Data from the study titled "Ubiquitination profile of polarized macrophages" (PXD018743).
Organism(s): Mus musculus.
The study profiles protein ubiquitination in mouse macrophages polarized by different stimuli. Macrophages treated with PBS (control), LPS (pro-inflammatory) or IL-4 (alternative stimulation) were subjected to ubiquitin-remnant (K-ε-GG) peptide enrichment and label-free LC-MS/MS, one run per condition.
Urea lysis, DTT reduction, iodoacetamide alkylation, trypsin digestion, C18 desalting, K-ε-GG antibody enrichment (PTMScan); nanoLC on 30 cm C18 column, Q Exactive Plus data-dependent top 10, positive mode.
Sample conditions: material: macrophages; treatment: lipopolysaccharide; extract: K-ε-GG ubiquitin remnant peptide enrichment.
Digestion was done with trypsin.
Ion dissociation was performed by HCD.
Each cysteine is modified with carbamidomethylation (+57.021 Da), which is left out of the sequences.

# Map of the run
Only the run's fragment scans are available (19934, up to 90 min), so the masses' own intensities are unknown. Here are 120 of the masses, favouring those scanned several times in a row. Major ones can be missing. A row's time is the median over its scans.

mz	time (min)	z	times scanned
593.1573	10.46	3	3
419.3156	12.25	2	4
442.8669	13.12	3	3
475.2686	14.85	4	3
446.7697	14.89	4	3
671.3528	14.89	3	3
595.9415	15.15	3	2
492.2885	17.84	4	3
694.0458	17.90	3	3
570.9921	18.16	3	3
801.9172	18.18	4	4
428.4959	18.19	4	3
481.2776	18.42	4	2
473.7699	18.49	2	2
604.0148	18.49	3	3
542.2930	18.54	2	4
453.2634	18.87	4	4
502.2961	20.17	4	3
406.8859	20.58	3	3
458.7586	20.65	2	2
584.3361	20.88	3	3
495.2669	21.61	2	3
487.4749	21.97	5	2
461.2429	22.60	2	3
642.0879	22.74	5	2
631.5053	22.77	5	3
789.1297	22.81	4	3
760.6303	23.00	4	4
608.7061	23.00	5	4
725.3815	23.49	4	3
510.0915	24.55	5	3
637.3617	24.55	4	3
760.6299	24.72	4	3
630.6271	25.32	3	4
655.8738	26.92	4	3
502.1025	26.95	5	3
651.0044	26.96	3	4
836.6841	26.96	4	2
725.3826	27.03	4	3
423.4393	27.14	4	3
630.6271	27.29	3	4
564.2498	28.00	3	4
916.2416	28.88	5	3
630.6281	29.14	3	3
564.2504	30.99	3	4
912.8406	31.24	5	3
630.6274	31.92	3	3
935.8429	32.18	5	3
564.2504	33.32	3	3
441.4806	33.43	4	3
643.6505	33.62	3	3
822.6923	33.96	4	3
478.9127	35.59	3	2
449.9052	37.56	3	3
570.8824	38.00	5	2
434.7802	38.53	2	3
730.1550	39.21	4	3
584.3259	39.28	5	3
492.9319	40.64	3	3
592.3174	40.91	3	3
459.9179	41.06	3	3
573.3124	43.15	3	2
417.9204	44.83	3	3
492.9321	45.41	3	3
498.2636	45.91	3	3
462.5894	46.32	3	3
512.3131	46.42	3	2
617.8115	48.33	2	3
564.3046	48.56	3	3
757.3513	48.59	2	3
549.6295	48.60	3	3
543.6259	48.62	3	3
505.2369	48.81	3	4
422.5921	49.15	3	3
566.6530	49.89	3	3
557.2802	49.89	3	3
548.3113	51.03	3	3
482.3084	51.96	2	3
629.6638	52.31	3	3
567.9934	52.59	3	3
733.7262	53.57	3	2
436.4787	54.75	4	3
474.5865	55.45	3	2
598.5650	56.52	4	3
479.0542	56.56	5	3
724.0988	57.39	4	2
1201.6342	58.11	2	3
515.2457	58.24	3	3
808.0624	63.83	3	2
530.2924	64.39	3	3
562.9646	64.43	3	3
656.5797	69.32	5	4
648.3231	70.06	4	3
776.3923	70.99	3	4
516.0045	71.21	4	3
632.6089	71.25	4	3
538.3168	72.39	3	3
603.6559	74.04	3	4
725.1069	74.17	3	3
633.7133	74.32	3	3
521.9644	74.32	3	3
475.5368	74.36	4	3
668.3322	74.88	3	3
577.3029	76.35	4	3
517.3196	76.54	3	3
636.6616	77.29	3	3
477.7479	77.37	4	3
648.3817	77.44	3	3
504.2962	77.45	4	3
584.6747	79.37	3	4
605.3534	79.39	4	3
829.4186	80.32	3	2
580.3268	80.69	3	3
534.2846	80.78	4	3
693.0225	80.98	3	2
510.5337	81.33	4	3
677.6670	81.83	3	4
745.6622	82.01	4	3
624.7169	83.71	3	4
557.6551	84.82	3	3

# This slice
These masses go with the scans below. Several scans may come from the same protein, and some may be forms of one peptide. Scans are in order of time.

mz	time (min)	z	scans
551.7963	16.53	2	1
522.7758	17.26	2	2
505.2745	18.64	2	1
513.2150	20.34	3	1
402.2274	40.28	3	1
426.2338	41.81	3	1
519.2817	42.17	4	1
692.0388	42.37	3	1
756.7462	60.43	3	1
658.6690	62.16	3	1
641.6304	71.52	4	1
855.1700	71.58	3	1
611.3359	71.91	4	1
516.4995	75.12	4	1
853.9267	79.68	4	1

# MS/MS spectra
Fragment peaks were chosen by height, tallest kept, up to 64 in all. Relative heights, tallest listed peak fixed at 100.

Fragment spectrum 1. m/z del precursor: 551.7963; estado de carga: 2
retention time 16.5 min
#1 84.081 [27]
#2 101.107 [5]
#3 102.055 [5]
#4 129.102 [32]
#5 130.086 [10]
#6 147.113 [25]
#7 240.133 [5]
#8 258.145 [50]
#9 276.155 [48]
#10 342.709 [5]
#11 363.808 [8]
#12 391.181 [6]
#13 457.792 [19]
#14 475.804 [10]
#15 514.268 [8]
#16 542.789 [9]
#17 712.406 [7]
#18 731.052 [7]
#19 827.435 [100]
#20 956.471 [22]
Possible peptides:
* RK(gg)DVVDEK (near certain)
Protein: E3 ubiquitin-protein ligase pellino homolog 1 (Peli1, Q8C669)
Annotation: 84.081 = Imm-K-NH3; 101.107 = Imm-K; 102.055 = Imm-E; 129.102 = y(1)-H2O; 130.086 = y(1)-NH3; 147.113 = y(1); 258.145 = y(2)-H2O; 276.155 = y(2); 391.181 = y(3); 514.268 = b(3); 542.789 = parent-H2O++; 712.406 = b(5); 827.435 = b(6); 956.471 = b(7)

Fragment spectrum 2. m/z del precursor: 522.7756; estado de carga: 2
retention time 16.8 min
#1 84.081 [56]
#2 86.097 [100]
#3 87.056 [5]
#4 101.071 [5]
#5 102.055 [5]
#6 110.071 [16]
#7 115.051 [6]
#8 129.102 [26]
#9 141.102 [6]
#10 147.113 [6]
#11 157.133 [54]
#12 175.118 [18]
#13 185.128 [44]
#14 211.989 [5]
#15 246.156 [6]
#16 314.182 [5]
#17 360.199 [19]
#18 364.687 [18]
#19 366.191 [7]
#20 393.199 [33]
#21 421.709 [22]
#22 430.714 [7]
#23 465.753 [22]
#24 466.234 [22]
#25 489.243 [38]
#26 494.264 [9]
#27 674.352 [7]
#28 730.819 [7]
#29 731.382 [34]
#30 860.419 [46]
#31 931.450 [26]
Possible peptides:
* LAEK(gg)ENAR (near certain)
Protein: Glucose 1,6-bisphosphate synthase (Pgm2l1, Q8CAA7)
Annotation: 86.097 = Imm-L/I; 87.056 = Imm-N; 102.055 = Imm-E; 157.133 = a(2); 175.118 = y(1); 185.128 = b(2); 246.156 = y(2); 360.199 = y(3); 366.191 = y(5)++; 421.709 = y(6)-H2O++; 430.714 = y(6)++; 466.234 = y(7)++; 489.243 = y(4); 731.382 = y(5); 860.419 = y(6); 931.450 = y(7)

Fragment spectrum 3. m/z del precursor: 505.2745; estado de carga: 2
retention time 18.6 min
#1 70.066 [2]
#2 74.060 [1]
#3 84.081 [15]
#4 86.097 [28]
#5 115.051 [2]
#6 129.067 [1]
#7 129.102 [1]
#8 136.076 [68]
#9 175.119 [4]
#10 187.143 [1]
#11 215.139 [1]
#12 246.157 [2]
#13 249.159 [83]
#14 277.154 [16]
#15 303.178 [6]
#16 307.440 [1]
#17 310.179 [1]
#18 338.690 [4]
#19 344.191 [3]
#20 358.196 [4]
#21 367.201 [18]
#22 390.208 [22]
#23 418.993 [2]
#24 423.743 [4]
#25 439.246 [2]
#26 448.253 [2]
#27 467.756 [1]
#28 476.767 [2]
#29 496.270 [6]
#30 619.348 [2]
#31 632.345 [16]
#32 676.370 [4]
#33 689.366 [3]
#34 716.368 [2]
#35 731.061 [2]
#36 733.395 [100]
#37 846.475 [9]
Possible peptides:
* YITK(gg)SGAR (near certain)
Protein: Glucose-6-phosphate isomerase (Gpi, P06745)
Annotation: 74.060 = Imm-T; 86.097 = Imm-L/I; 129.067 = int. GA; 136.076 = Imm-Y; 175.119 = y(1); 187.143 = int. IT-CO; 215.139 = int. IT; 246.157 = y(2); 249.159 = a(2); 277.154 = b(2); 303.178 = y(3); 344.191 = int. TK(gg); 358.196 = y(6)-H2O++; 367.201 = y(6)++; 390.208 = y(4); 423.743 = y(7)++; 496.270 = parent-H2O++; 632.345 = y(5); 689.366 = b(5)-H2O; 716.368 = y(6)-NH3; 733.395 = y(6); 846.475 = y(7)

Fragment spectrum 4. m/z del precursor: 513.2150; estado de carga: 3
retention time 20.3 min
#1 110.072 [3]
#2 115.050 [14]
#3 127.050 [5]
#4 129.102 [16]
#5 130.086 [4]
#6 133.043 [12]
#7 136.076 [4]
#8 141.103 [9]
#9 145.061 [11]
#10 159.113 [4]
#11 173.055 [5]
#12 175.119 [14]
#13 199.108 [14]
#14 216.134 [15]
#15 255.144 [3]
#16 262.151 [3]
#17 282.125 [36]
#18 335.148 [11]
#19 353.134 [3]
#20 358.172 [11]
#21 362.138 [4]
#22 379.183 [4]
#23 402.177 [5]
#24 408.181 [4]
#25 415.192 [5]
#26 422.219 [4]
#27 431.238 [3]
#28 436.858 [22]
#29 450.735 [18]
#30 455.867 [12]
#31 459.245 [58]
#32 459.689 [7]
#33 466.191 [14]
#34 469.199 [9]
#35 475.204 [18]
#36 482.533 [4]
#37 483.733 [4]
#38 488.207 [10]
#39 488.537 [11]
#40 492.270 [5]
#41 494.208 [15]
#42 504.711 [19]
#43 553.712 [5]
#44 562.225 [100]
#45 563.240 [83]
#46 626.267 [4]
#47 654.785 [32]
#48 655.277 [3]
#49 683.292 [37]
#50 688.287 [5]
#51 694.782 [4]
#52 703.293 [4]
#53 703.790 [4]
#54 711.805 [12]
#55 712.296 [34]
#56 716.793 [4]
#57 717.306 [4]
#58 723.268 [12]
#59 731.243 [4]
Possible peptides:
* DGK(gg)DRECPMCR (near certain)
Protein: E3 ubiquitin-protein ligase pellino homolog 1 (Peli1, Q8C669)
Annotation: 133.043 = Imm-C(cam); 145.061 = a(2); 173.055 = b(2); 175.119 = y(1); 282.125 = y(4)++; 335.148 = y(2); 358.172 = int. K(gg)D; 362.138 = y(5)++; 408.181 = b(6)++; 415.192 = b(3); 455.867 = y(9)+++; 466.191 = y(3); 504.711 = y(7)++; 553.712 = y(8)-NH3++; 562.225 = y(8)++; 563.240 = y(4); 683.292 = y(9)++; 703.293 = y(10)-NH3++; 703.790 = y(10)-NH3++ 13C; 711.805 = y(10)++; 723.268 = y(5)

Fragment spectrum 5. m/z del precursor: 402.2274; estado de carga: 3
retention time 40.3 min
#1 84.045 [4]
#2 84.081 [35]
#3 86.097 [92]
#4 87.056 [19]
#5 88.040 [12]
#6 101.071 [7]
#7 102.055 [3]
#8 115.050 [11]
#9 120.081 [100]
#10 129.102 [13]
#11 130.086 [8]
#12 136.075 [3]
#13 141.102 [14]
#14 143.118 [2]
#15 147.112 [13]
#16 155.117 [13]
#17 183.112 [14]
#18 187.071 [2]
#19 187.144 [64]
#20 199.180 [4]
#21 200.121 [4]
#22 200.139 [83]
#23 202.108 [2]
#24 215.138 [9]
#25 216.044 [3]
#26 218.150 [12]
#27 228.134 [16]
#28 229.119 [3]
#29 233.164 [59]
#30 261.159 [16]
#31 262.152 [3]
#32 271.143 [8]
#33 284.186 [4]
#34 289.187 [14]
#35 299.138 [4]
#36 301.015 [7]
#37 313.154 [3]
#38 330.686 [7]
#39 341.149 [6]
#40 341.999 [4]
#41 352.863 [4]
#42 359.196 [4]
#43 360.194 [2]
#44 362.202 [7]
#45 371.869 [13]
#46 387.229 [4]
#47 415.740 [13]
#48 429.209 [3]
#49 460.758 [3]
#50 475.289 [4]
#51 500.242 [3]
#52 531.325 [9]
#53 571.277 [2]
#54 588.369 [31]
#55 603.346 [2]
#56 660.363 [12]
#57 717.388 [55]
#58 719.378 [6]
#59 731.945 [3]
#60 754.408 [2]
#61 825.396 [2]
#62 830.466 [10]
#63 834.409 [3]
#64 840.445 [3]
Possible peptides:
* NIFLGEK(gg)AAK (near certain)
Protein: E3 ubiquitin-protein ligase pellino homolog 1 (Peli1, Q8C669) (or a close relative)
Annotation: 84.045 = Imm-E-H2O; 84.081 = Imm-K-NH3; 86.097 = Imm-L/I; 87.056 = a(1); 102.055 = Imm-E; 120.081 = Imm-F; 129.102 = y(1)-H2O; 130.086 = y(1)-NH3; 147.112 = y(1); 187.071 = int. GE; 200.139 = a(2); 218.150 = y(2); 228.134 = b(2); 233.164 = int. IF-CO; 261.159 = int. IF; 289.187 = y(3); 330.686 = y(5)++; 359.196 = y(6)++; 415.740 = y(7)++; 429.209 = int. GEK(gg); 500.242 = int. GEK(gg)A; 531.325 = y(4); 660.363 = y(5); 717.388 = y(6); 830.466 = y(7)

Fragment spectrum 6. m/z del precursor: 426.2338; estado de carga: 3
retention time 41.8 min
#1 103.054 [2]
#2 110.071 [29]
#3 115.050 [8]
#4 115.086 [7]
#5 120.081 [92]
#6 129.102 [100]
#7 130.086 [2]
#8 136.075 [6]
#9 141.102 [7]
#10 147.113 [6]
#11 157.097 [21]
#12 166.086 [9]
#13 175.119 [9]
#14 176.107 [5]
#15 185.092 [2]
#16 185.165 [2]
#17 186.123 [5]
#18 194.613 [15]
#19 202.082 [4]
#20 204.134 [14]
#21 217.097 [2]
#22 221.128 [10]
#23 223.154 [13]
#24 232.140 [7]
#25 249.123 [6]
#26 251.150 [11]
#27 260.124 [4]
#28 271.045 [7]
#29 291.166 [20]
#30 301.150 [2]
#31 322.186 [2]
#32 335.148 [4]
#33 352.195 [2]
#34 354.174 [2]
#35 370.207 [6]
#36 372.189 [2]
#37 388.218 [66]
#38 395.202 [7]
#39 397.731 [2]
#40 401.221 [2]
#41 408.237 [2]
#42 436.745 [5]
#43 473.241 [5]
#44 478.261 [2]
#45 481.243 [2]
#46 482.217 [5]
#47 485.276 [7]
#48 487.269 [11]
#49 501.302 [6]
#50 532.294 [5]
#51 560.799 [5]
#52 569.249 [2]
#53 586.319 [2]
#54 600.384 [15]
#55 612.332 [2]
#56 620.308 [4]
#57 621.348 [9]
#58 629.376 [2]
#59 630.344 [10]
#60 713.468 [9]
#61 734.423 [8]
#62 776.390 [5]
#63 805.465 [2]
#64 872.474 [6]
Possible peptides:
* GVFTK(gg)ELPSGK (near certain)
Protein: Peroxiredoxin-6 (Prdx6, O08709)
Annotation: 120.081 = Imm-F; 129.102 = a(2); 130.086 = y(1)-NH3; 147.113 = y(1); 157.097 = b(2); 185.092 = int. PS; 186.123 = y(2)-H2O; 194.613 = y(4)++; 204.134 = y(2); 221.128 = int. FT-CO; 249.123 = int. FT; 291.166 = y(3); 354.174 = int. K(gg)E-H2O; 370.207 = y(4)-H2O; 372.189 = int. K(gg)E; 388.218 = y(4); 436.745 = y(7)++; 478.261 = y(8)-H2O++; 487.269 = y(8)++; 501.302 = y(5); 560.799 = y(9)++; 586.319 = int. TK(gg)EL; 612.332 = y(6)-H2O; 630.344 = y(6); 776.390 = b(6); 872.474 = y(7)

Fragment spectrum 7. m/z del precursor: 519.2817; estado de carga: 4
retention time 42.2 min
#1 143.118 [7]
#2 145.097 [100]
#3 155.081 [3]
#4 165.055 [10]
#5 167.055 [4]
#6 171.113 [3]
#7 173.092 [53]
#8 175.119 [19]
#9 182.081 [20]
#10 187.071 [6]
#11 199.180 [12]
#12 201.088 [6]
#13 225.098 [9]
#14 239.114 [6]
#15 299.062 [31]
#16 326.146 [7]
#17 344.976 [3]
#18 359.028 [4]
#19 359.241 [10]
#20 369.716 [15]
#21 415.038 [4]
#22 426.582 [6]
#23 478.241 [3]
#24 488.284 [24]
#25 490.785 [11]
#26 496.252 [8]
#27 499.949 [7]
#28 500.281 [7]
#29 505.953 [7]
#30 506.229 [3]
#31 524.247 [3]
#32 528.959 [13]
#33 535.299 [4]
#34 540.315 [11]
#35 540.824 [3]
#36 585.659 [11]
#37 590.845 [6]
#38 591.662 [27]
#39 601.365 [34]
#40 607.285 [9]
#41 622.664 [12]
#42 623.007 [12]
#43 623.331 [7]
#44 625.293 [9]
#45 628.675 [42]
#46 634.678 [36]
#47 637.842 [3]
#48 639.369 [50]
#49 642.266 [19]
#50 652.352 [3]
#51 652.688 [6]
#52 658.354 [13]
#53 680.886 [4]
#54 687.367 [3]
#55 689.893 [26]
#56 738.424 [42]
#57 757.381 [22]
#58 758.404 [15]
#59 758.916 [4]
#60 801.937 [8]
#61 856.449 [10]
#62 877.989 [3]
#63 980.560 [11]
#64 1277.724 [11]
Possible peptides:
* TAEGLSHTPTVK(gg)HLEALR (near certain)
Protein: E3 ubiquitin-protein ligase pellino homolog 1 (Peli1, Q8C669)
Annotation: 143.118 = int. GL-CO; 145.097 = a(2); 155.081 = b(2)-H2O; 171.113 = int. GL; 173.092 = b(2); 175.119 = y(1); 187.071 = int. EG; 201.088 = int. AE; 225.098 = int. SH; 239.114 = int. HT; 326.146 = int. SHT; 359.241 = y(3); 369.716 = y(6)++; 426.582 = y(10)+++; 488.284 = y(4); 490.785 = y(7)++; 505.953 = y(12)+++; 540.315 = y(8)++; 590.845 = y(9)++; 591.662 = y(15)+++; 601.365 = y(5); 634.678 = y(16)+++; 639.369 = y(10)++; 658.354 = y(17)+++; 680.886 = y(11)-H2O++; 689.893 = y(11)++; 738.424 = y(6); 801.937 = y(13)++; 877.989 = y(15)-H2O++; 980.560 = y(7); 1277.724 = y(10)

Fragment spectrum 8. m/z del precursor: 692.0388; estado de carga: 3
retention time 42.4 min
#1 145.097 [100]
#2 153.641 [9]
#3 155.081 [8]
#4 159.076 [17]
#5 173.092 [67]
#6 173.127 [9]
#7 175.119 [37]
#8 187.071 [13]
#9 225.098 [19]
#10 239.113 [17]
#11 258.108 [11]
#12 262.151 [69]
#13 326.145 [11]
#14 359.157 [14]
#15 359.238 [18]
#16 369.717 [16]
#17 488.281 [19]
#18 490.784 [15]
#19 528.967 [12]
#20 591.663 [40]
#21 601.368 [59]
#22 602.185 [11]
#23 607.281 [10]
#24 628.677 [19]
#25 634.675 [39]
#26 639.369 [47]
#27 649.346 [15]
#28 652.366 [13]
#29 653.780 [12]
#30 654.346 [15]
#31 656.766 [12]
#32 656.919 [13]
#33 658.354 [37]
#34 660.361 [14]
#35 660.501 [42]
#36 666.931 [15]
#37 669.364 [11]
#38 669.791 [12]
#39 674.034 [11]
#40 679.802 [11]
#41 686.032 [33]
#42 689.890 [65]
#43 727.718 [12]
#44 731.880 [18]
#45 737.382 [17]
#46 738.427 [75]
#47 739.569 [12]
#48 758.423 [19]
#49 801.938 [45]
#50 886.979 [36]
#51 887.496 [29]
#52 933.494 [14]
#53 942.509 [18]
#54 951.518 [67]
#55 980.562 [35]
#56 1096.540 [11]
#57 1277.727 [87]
The same neutral mass as scan 7, in a different charge state and at about the same time. Shared peaks include that scan's y(7)++, y(10), y(10)++, y(11)++, y(13)++, y(15)+++, y(16)+++ and y(17)+++.
Possible peptides:
* TAEGLSHTPTVK(gg)HLEALR (near certain)
Protein: E3 ubiquitin-protein ligase pellino homolog 1 (Peli1, Q8C669)
Annotation: 145.097 = a(2); 155.081 = b(2)-H2O; 159.076 = int. EG-CO; 173.092 = b(2); 175.119 = y(1); 187.071 = int. EG; 225.098 = int. SH; 239.113 = int. HT; 258.108 = int. AEG; 326.145 = int. SHT; 359.157 = b(4); 359.238 = y(3); 369.717 = y(6)++; 488.281 = y(4); 490.784 = y(7)++; 591.663 = y(15)+++; 601.368 = y(5); 634.675 = y(16)+++; 639.369 = y(10)++; 658.354 = y(17)+++; 686.032 = parent-H2O+++; 689.890 = y(11)++; 737.382 = b(13)++; 738.427 = y(6); 758.423 = y(12)++; 801.938 = y(13)++; 886.979 = y(15)++; 942.509 = y(16)-H2O++; 951.518 = y(16)++; 980.562 = y(7); 1277.727 = y(10)

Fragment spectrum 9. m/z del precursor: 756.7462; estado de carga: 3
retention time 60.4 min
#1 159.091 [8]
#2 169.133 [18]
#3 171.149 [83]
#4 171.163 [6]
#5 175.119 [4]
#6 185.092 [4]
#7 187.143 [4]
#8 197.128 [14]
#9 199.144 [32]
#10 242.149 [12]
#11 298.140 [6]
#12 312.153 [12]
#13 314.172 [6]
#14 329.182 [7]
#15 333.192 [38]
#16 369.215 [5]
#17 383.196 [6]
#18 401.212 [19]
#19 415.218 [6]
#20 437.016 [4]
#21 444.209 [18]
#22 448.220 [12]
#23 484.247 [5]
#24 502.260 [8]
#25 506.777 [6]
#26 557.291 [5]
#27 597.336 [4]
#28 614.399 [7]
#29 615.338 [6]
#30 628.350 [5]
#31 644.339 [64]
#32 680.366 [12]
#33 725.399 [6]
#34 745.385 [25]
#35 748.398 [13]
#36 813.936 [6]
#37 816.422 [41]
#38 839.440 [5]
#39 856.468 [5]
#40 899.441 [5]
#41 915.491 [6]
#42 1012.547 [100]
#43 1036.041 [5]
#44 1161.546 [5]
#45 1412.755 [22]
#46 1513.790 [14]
Possible peptides:
* VVDSLQLTGTK(gg)PVATPVDWK (near certain)
Protein: Peroxiredoxin-6 (Prdx6, O08709)
Annotation: 159.091 = Imm-W; 169.133 = int. PV-CO; 171.149 = a(2); 197.128 = int. PV; 199.144 = b(2); 242.149 = int. LQ; 312.153 = int. PVD; 314.172 = b(3); 329.182 = int. SLQ; 333.192 = y(2); 369.215 = int. PVAT; 383.196 = b(4)-H2O; 401.212 = int. GTK(gg); 415.218 = int. VDSL; 444.209 = int. DSLQ; 448.220 = y(3); 502.260 = int. TGTK(gg); 506.777 = y(9)++; 644.339 = y(5); 745.385 = y(6); 748.398 = y(13)-H2O++; 813.936 = y(14)++; 816.422 = y(7); 839.440 = b(8)-NH3; 856.468 = b(8); 915.491 = y(8); 1012.547 = y(9); 1412.755 = y(12); 1513.790 = y(13)

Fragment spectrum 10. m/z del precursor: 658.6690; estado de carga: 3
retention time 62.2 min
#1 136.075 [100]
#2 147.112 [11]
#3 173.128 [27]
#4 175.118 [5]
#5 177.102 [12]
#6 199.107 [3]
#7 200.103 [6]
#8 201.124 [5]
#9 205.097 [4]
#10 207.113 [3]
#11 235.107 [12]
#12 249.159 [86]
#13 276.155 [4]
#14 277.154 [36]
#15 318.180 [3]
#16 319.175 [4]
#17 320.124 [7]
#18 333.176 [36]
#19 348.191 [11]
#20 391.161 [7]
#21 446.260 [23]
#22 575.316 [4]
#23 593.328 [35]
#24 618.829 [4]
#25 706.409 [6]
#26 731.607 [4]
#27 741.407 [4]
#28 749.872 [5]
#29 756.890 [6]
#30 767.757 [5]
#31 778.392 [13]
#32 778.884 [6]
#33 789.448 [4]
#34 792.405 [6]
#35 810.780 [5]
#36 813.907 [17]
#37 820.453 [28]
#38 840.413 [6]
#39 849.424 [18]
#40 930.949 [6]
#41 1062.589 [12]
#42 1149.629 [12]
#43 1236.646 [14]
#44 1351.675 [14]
Possible peptides:
* IYAAGFDSSK(gg)NIFLGEK (near certain)
Protein: E3 ubiquitin-protein ligase pellino homolog 1 (Peli1, Q8C669)
Annotation: 136.075 = Imm-Y; 147.112 = y(1); 177.102 = int. GF-CO; 200.103 = int. AAG; 205.097 = int. GF; 207.113 = int. YA-CO; 235.107 = int. YA; 249.159 = a(2); 276.155 = y(2); 277.154 = b(2); 318.180 = int. FLG; 320.124 = int. GFD; 333.176 = y(3); 348.191 = b(3); 391.161 = int. AGFD; 446.260 = y(4); 575.316 = y(9)++; 593.328 = y(5); 618.829 = y(10)++; 706.409 = y(6); 749.872 = y(12)++; 778.392 = y(13)++; 813.907 = y(14)++; 820.453 = y(7); 840.413 = y(15)-H2O++; 849.424 = y(15)++; 930.949 = y(16)++; 1062.589 = y(8); 1149.629 = y(9); 1236.646 = y(10); 1351.675 = y(11)

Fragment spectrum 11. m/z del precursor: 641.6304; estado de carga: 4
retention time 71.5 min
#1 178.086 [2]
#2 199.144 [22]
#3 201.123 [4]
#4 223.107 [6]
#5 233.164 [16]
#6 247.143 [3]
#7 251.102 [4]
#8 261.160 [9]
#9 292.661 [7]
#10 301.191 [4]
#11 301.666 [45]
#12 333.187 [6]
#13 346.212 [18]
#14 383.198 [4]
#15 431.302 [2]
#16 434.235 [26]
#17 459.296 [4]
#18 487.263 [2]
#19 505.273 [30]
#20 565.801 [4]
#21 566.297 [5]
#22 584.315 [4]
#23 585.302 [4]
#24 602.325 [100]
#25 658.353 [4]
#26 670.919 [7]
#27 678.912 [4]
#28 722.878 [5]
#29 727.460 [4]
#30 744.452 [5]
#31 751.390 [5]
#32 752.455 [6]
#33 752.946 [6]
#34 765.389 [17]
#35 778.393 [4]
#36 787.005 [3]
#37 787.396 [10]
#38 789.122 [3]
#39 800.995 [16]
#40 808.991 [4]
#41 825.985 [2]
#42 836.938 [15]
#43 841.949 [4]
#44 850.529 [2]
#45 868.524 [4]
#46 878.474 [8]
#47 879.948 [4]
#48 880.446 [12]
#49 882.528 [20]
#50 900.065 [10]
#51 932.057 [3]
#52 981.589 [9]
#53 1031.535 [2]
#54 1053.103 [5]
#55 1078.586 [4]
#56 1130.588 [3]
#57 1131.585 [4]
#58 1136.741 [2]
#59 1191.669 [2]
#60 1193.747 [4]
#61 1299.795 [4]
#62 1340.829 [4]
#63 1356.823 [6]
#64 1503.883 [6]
Possible peptides:
* VVFIFGPDKKLKLSILYPATTGR (near certain)
Protein: Peroxiredoxin-6 (Prdx6, O08709)
Annotation: 199.144 = b(2); 201.123 = int. LS; 233.164 = int. FI-CO; 247.143 = int. VF; 261.160 = int. FI; 292.661 = y(6)-H2O++; 301.666 = y(6)++; 333.187 = y(3); 346.212 = b(3); 383.198 = y(7)++; 431.302 = a(4); 434.235 = y(4); 459.296 = b(4); 487.263 = y(5)-H2O; 505.273 = y(5); 584.315 = y(6)-H2O; 585.302 = y(6)-NH3; 602.325 = y(6); 765.389 = y(7); 789.122 = y(21)+++; 878.474 = y(8); 900.065 = b(16)++; 981.589 = b(17)++; 1053.103 = y(19)++; 1078.586 = y(10); 1191.669 = y(11)

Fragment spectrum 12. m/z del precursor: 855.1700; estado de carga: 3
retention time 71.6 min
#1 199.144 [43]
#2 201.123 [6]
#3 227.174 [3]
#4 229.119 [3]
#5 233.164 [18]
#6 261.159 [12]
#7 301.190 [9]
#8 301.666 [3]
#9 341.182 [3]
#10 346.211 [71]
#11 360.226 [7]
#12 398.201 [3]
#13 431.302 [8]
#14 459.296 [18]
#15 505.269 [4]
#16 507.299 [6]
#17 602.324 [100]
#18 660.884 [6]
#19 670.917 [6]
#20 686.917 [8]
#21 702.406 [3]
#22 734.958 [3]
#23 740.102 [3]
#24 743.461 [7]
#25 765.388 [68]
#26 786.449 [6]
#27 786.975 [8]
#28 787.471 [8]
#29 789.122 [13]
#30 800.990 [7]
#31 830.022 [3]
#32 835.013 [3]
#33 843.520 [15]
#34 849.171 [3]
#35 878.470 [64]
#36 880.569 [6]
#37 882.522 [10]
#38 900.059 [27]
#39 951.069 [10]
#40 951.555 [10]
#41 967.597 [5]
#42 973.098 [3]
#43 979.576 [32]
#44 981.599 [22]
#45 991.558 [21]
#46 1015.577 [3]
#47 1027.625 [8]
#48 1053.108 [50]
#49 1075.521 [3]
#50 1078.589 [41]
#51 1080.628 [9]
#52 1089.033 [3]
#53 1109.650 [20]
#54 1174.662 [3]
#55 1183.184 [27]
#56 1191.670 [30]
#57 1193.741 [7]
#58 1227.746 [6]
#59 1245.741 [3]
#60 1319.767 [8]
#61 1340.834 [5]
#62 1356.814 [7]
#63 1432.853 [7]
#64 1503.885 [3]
The same neutral mass as scan 11, in a different charge state and at about the same time. Recurring here: that scan's y(6), y(6)++, y(7), y(8), y(10), y(11), y(19)++ and y(21)+++.
Possible peptides:
* VVFIFGPDKKLKLSILYPATTGR (near certain)
Protein: Peroxiredoxin-6 (Prdx6, O08709)
Annotation: 199.144 = b(2); 201.123 = int. LS; 227.174 = int. IL; 233.164 = int. FI-CO; 261.159 = int. FI; 301.666 = y(6)++; 341.182 = int. PDK; 346.211 = b(3); 360.226 = int. VFI; 398.201 = int. GPDK; 431.302 = a(4); 459.296 = b(4); 505.269 = y(5); 507.299 = int. VFIF; 602.324 = y(6); 686.917 = b(12)++; 740.102 = y(20)+++; 743.461 = b(13)++; 765.388 = y(7); 786.975 = b(14)++; 787.471 = b(14)++ 13C; 789.122 = y(21)+++; 835.013 = b(15)-NH3++; 843.520 = b(15)++; 849.171 = parent-H2O+++; 878.470 = y(8); 900.059 = b(16)++; 951.069 = y(17)++; 979.576 = y(18)++; 981.599 = b(17)++; 991.558 = y(9); 1053.108 = y(19)++; 1078.589 = y(10); 1109.650 = y(20)++; 1183.184 = y(21)++; 1191.670 = y(11); 1319.767 = y(12); 1432.853 = y(13)

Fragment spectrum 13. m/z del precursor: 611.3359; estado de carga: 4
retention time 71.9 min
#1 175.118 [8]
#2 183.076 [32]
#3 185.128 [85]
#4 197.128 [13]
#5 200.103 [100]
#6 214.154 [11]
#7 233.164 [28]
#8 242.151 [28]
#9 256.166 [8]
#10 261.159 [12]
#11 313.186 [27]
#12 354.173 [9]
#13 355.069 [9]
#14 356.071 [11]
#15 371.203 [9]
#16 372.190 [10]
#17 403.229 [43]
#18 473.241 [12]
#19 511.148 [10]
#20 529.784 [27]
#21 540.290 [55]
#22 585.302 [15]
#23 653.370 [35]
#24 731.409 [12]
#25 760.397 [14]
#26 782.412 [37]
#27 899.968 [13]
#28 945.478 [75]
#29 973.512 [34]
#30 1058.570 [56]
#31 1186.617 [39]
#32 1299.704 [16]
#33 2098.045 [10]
Possible peptides:
* AIAQLFEK(gg)QLQLYEIHGAQK (near certain)
Protein: Tyrosine-protein phosphatase non-receptor type 12 (Ptpn12, P35831)
Annotation: 185.128 = b(2); 200.103 = int. AQ; 214.154 = int. QL-CO; 233.164 = int. LF-CO; 242.151 = int. QL; 256.166 = b(3); 261.159 = int. LF; 313.186 = int. IAQ; 371.203 = int. K(gg)Q; 372.190 = int. EK(gg); 403.229 = y(4); 473.241 = y(8)++; 529.784 = y(9)++; 540.290 = y(5); 585.302 = y(10)-NH3++; 653.370 = y(6); 782.412 = y(7); 899.968 = y(14)++; 945.478 = y(8); 973.512 = y(15)++; 1058.570 = y(9); 1186.617 = y(10); 1299.704 = y(11)

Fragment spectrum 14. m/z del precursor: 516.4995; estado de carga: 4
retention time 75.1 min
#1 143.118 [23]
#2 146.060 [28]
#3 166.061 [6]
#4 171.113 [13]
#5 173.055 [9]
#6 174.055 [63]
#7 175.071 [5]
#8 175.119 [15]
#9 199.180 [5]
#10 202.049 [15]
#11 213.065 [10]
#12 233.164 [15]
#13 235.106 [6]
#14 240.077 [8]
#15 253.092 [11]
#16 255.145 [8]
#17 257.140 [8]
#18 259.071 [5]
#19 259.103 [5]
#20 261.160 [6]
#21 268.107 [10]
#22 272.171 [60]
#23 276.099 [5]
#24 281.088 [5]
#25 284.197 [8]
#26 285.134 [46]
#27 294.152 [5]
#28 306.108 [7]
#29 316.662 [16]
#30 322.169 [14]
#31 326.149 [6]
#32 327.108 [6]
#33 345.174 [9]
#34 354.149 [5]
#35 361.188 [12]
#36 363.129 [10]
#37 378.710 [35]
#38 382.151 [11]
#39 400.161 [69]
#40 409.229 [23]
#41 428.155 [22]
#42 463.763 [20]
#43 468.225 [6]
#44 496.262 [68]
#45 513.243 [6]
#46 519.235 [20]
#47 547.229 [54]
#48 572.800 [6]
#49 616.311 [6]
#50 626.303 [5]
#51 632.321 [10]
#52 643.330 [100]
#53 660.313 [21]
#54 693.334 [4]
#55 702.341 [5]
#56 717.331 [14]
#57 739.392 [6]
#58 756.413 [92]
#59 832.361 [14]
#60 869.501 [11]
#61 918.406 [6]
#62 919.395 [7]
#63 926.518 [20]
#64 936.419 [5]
Possible peptides:
* FHDFLGDSW(diox)GILFSHPR (very likely)
Protein: Peroxiredoxin-6 (Prdx6, O08709)
Annotation: 143.118 = int. LG-CO; 171.113 = int. LG; 173.055 = int. GD; 175.119 = y(1); 233.164 = int. FL-CO; 235.106 = int. FS; 253.092 = int. HD; 255.145 = y(2)-NH3; 257.140 = a(2); 261.160 = int. FL; 272.171 = y(2); 276.099 = int. W(diox)G; 284.197 = int. GIL; 285.134 = b(2); 306.108 = int. SW(diox); 322.169 = y(5)++; 363.129 = int. SW(diox)G; 378.710 = y(6)++; 382.151 = b(3)-H2O; 400.161 = b(3); 409.229 = y(3); 463.763 = y(8)++; 496.262 = y(4); 513.243 = int. HDFL; 519.235 = a(4); 547.229 = b(4); 572.800 = y(9)++; 616.311 = y(10)++; 626.303 = y(5)-NH3; 632.321 = a(5); 643.330 = y(5); 660.313 = b(5); 693.334 = y(12)-H2O++; 702.341 = y(12)++; 717.331 = b(6); 739.392 = y(6)-NH3; 756.413 = y(6); 832.361 = b(7); 869.501 = y(7); 919.395 = b(8); 926.518 = y(8)

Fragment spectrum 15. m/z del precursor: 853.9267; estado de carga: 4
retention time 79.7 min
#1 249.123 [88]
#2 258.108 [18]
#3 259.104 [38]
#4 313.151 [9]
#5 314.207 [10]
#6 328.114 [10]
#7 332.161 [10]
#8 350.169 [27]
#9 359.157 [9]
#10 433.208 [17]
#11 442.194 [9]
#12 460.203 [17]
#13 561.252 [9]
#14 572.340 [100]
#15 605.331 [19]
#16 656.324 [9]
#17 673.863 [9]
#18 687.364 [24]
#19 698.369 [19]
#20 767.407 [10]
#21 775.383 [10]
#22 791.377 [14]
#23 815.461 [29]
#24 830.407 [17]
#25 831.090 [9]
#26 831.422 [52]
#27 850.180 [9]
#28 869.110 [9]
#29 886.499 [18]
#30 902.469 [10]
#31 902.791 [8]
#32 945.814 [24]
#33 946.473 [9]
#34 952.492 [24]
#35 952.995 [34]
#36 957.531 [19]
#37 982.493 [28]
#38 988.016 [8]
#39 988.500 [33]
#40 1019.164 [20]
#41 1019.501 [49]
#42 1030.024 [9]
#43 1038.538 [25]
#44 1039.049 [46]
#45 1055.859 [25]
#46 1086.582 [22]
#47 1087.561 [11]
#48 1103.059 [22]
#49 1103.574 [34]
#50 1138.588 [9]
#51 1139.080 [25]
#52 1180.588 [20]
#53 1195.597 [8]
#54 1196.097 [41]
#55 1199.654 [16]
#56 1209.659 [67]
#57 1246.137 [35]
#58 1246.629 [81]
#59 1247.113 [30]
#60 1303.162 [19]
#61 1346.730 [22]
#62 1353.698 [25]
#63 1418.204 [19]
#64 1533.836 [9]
Possible peptides:
* TFTTQETITNAETAK(gg)EWFLEAAKDPSAVAK (near certain)
Protein: Glucose-6-phosphate isomerase (Gpi, P06745)
Annotation: 249.123 = b(2); 258.108 = int. QE; 332.161 = b(3)-H2O; 350.169 = b(3); 359.157 = int. TQE; 433.208 = b(4)-H2O; 460.203 = int. TTQE; 572.340 = y(6); 673.863 = y(13)++; 687.364 = y(7); 815.461 = y(8); 831.090 = y(22)+++; 831.422 = y(15)++; 886.499 = y(9); 902.469 = y(24)+++; 952.492 = y(16)++; 952.995 = y(16)++ 13C; 957.531 = y(10); 988.016 = y(17)++; 1030.024 = y(18)-NH3++; 1038.538 = y(18)++; 1039.049 = y(18)++ 13C; 1086.582 = y(11); 1103.059 = y(19)++; 1138.588 = y(20)++; 1195.597 = y(21)++; 1199.654 = y(12); 1246.137 = y(22)++; 1246.629 = y(22)++ 13C; 1346.730 = y(13)

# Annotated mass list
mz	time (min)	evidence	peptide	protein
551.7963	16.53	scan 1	RK(gg)DVVDEK	Peli1
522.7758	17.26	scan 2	LAEK(gg)ENAR	Pgm2l1
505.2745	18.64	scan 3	YITK(gg)SGAR	Gpi
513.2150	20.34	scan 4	DGK(gg)DRECPMCR	Peli1
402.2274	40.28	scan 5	NIFLGEK(gg)AAK	Peli1 (or a close relative)
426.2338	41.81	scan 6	GVFTK(gg)ELPSGK	Prdx6
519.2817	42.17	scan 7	TAEGLSHTPTVK(gg)HLEALR	Peli1
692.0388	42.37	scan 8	TAEGLSHTPTVK(gg)HLEALR	Peli1
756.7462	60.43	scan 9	VVDSLQLTGTK(gg)PVATPVDWK	Prdx6
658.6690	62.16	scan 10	IYAAGFDSSK(gg)NIFLGEK	Peli1
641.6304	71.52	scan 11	VVFIFGPDKKLKLSILYPATTGR	Prdx6
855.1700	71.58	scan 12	VVFIFGPDKKLKLSILYPATTGR	Prdx6
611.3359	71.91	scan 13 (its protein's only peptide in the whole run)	AIAQLFEK(gg)QLQLYEIHGAQK	Ptpn12 (rests on one peptide)
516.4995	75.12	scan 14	FHDFLGDSW(diox)GILFSHPR	Prdx6
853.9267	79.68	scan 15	TFTTQETITNAETAK(gg)EWFLEAAKDPSAVAK	Gpi

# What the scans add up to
- Scans 1, 4, 5, 7, 8 and 10: 5 peptides of E3 ubiquitin-protein ligase pellino homolog 1 (Peli1, Q8C669). These scans cover residues 153-172, 255-272, 296-303 and 327-337 of its 418 residues. 1 of the peptides could also come from a close relative.
- Scans 3 and 15: 2 peptides of Glucose-6-phosphate isomerase (Gpi, P06745). These scans cover residues 212-241 and 363-370 of its 558 residues.
- Scans 6, 9, 11, 12 and 14: 4 peptides of Peroxiredoxin-6 (Prdx6, O08709). These scans cover residues 25-41, 133-155, 163-182 and 205-215 of its 224 residues.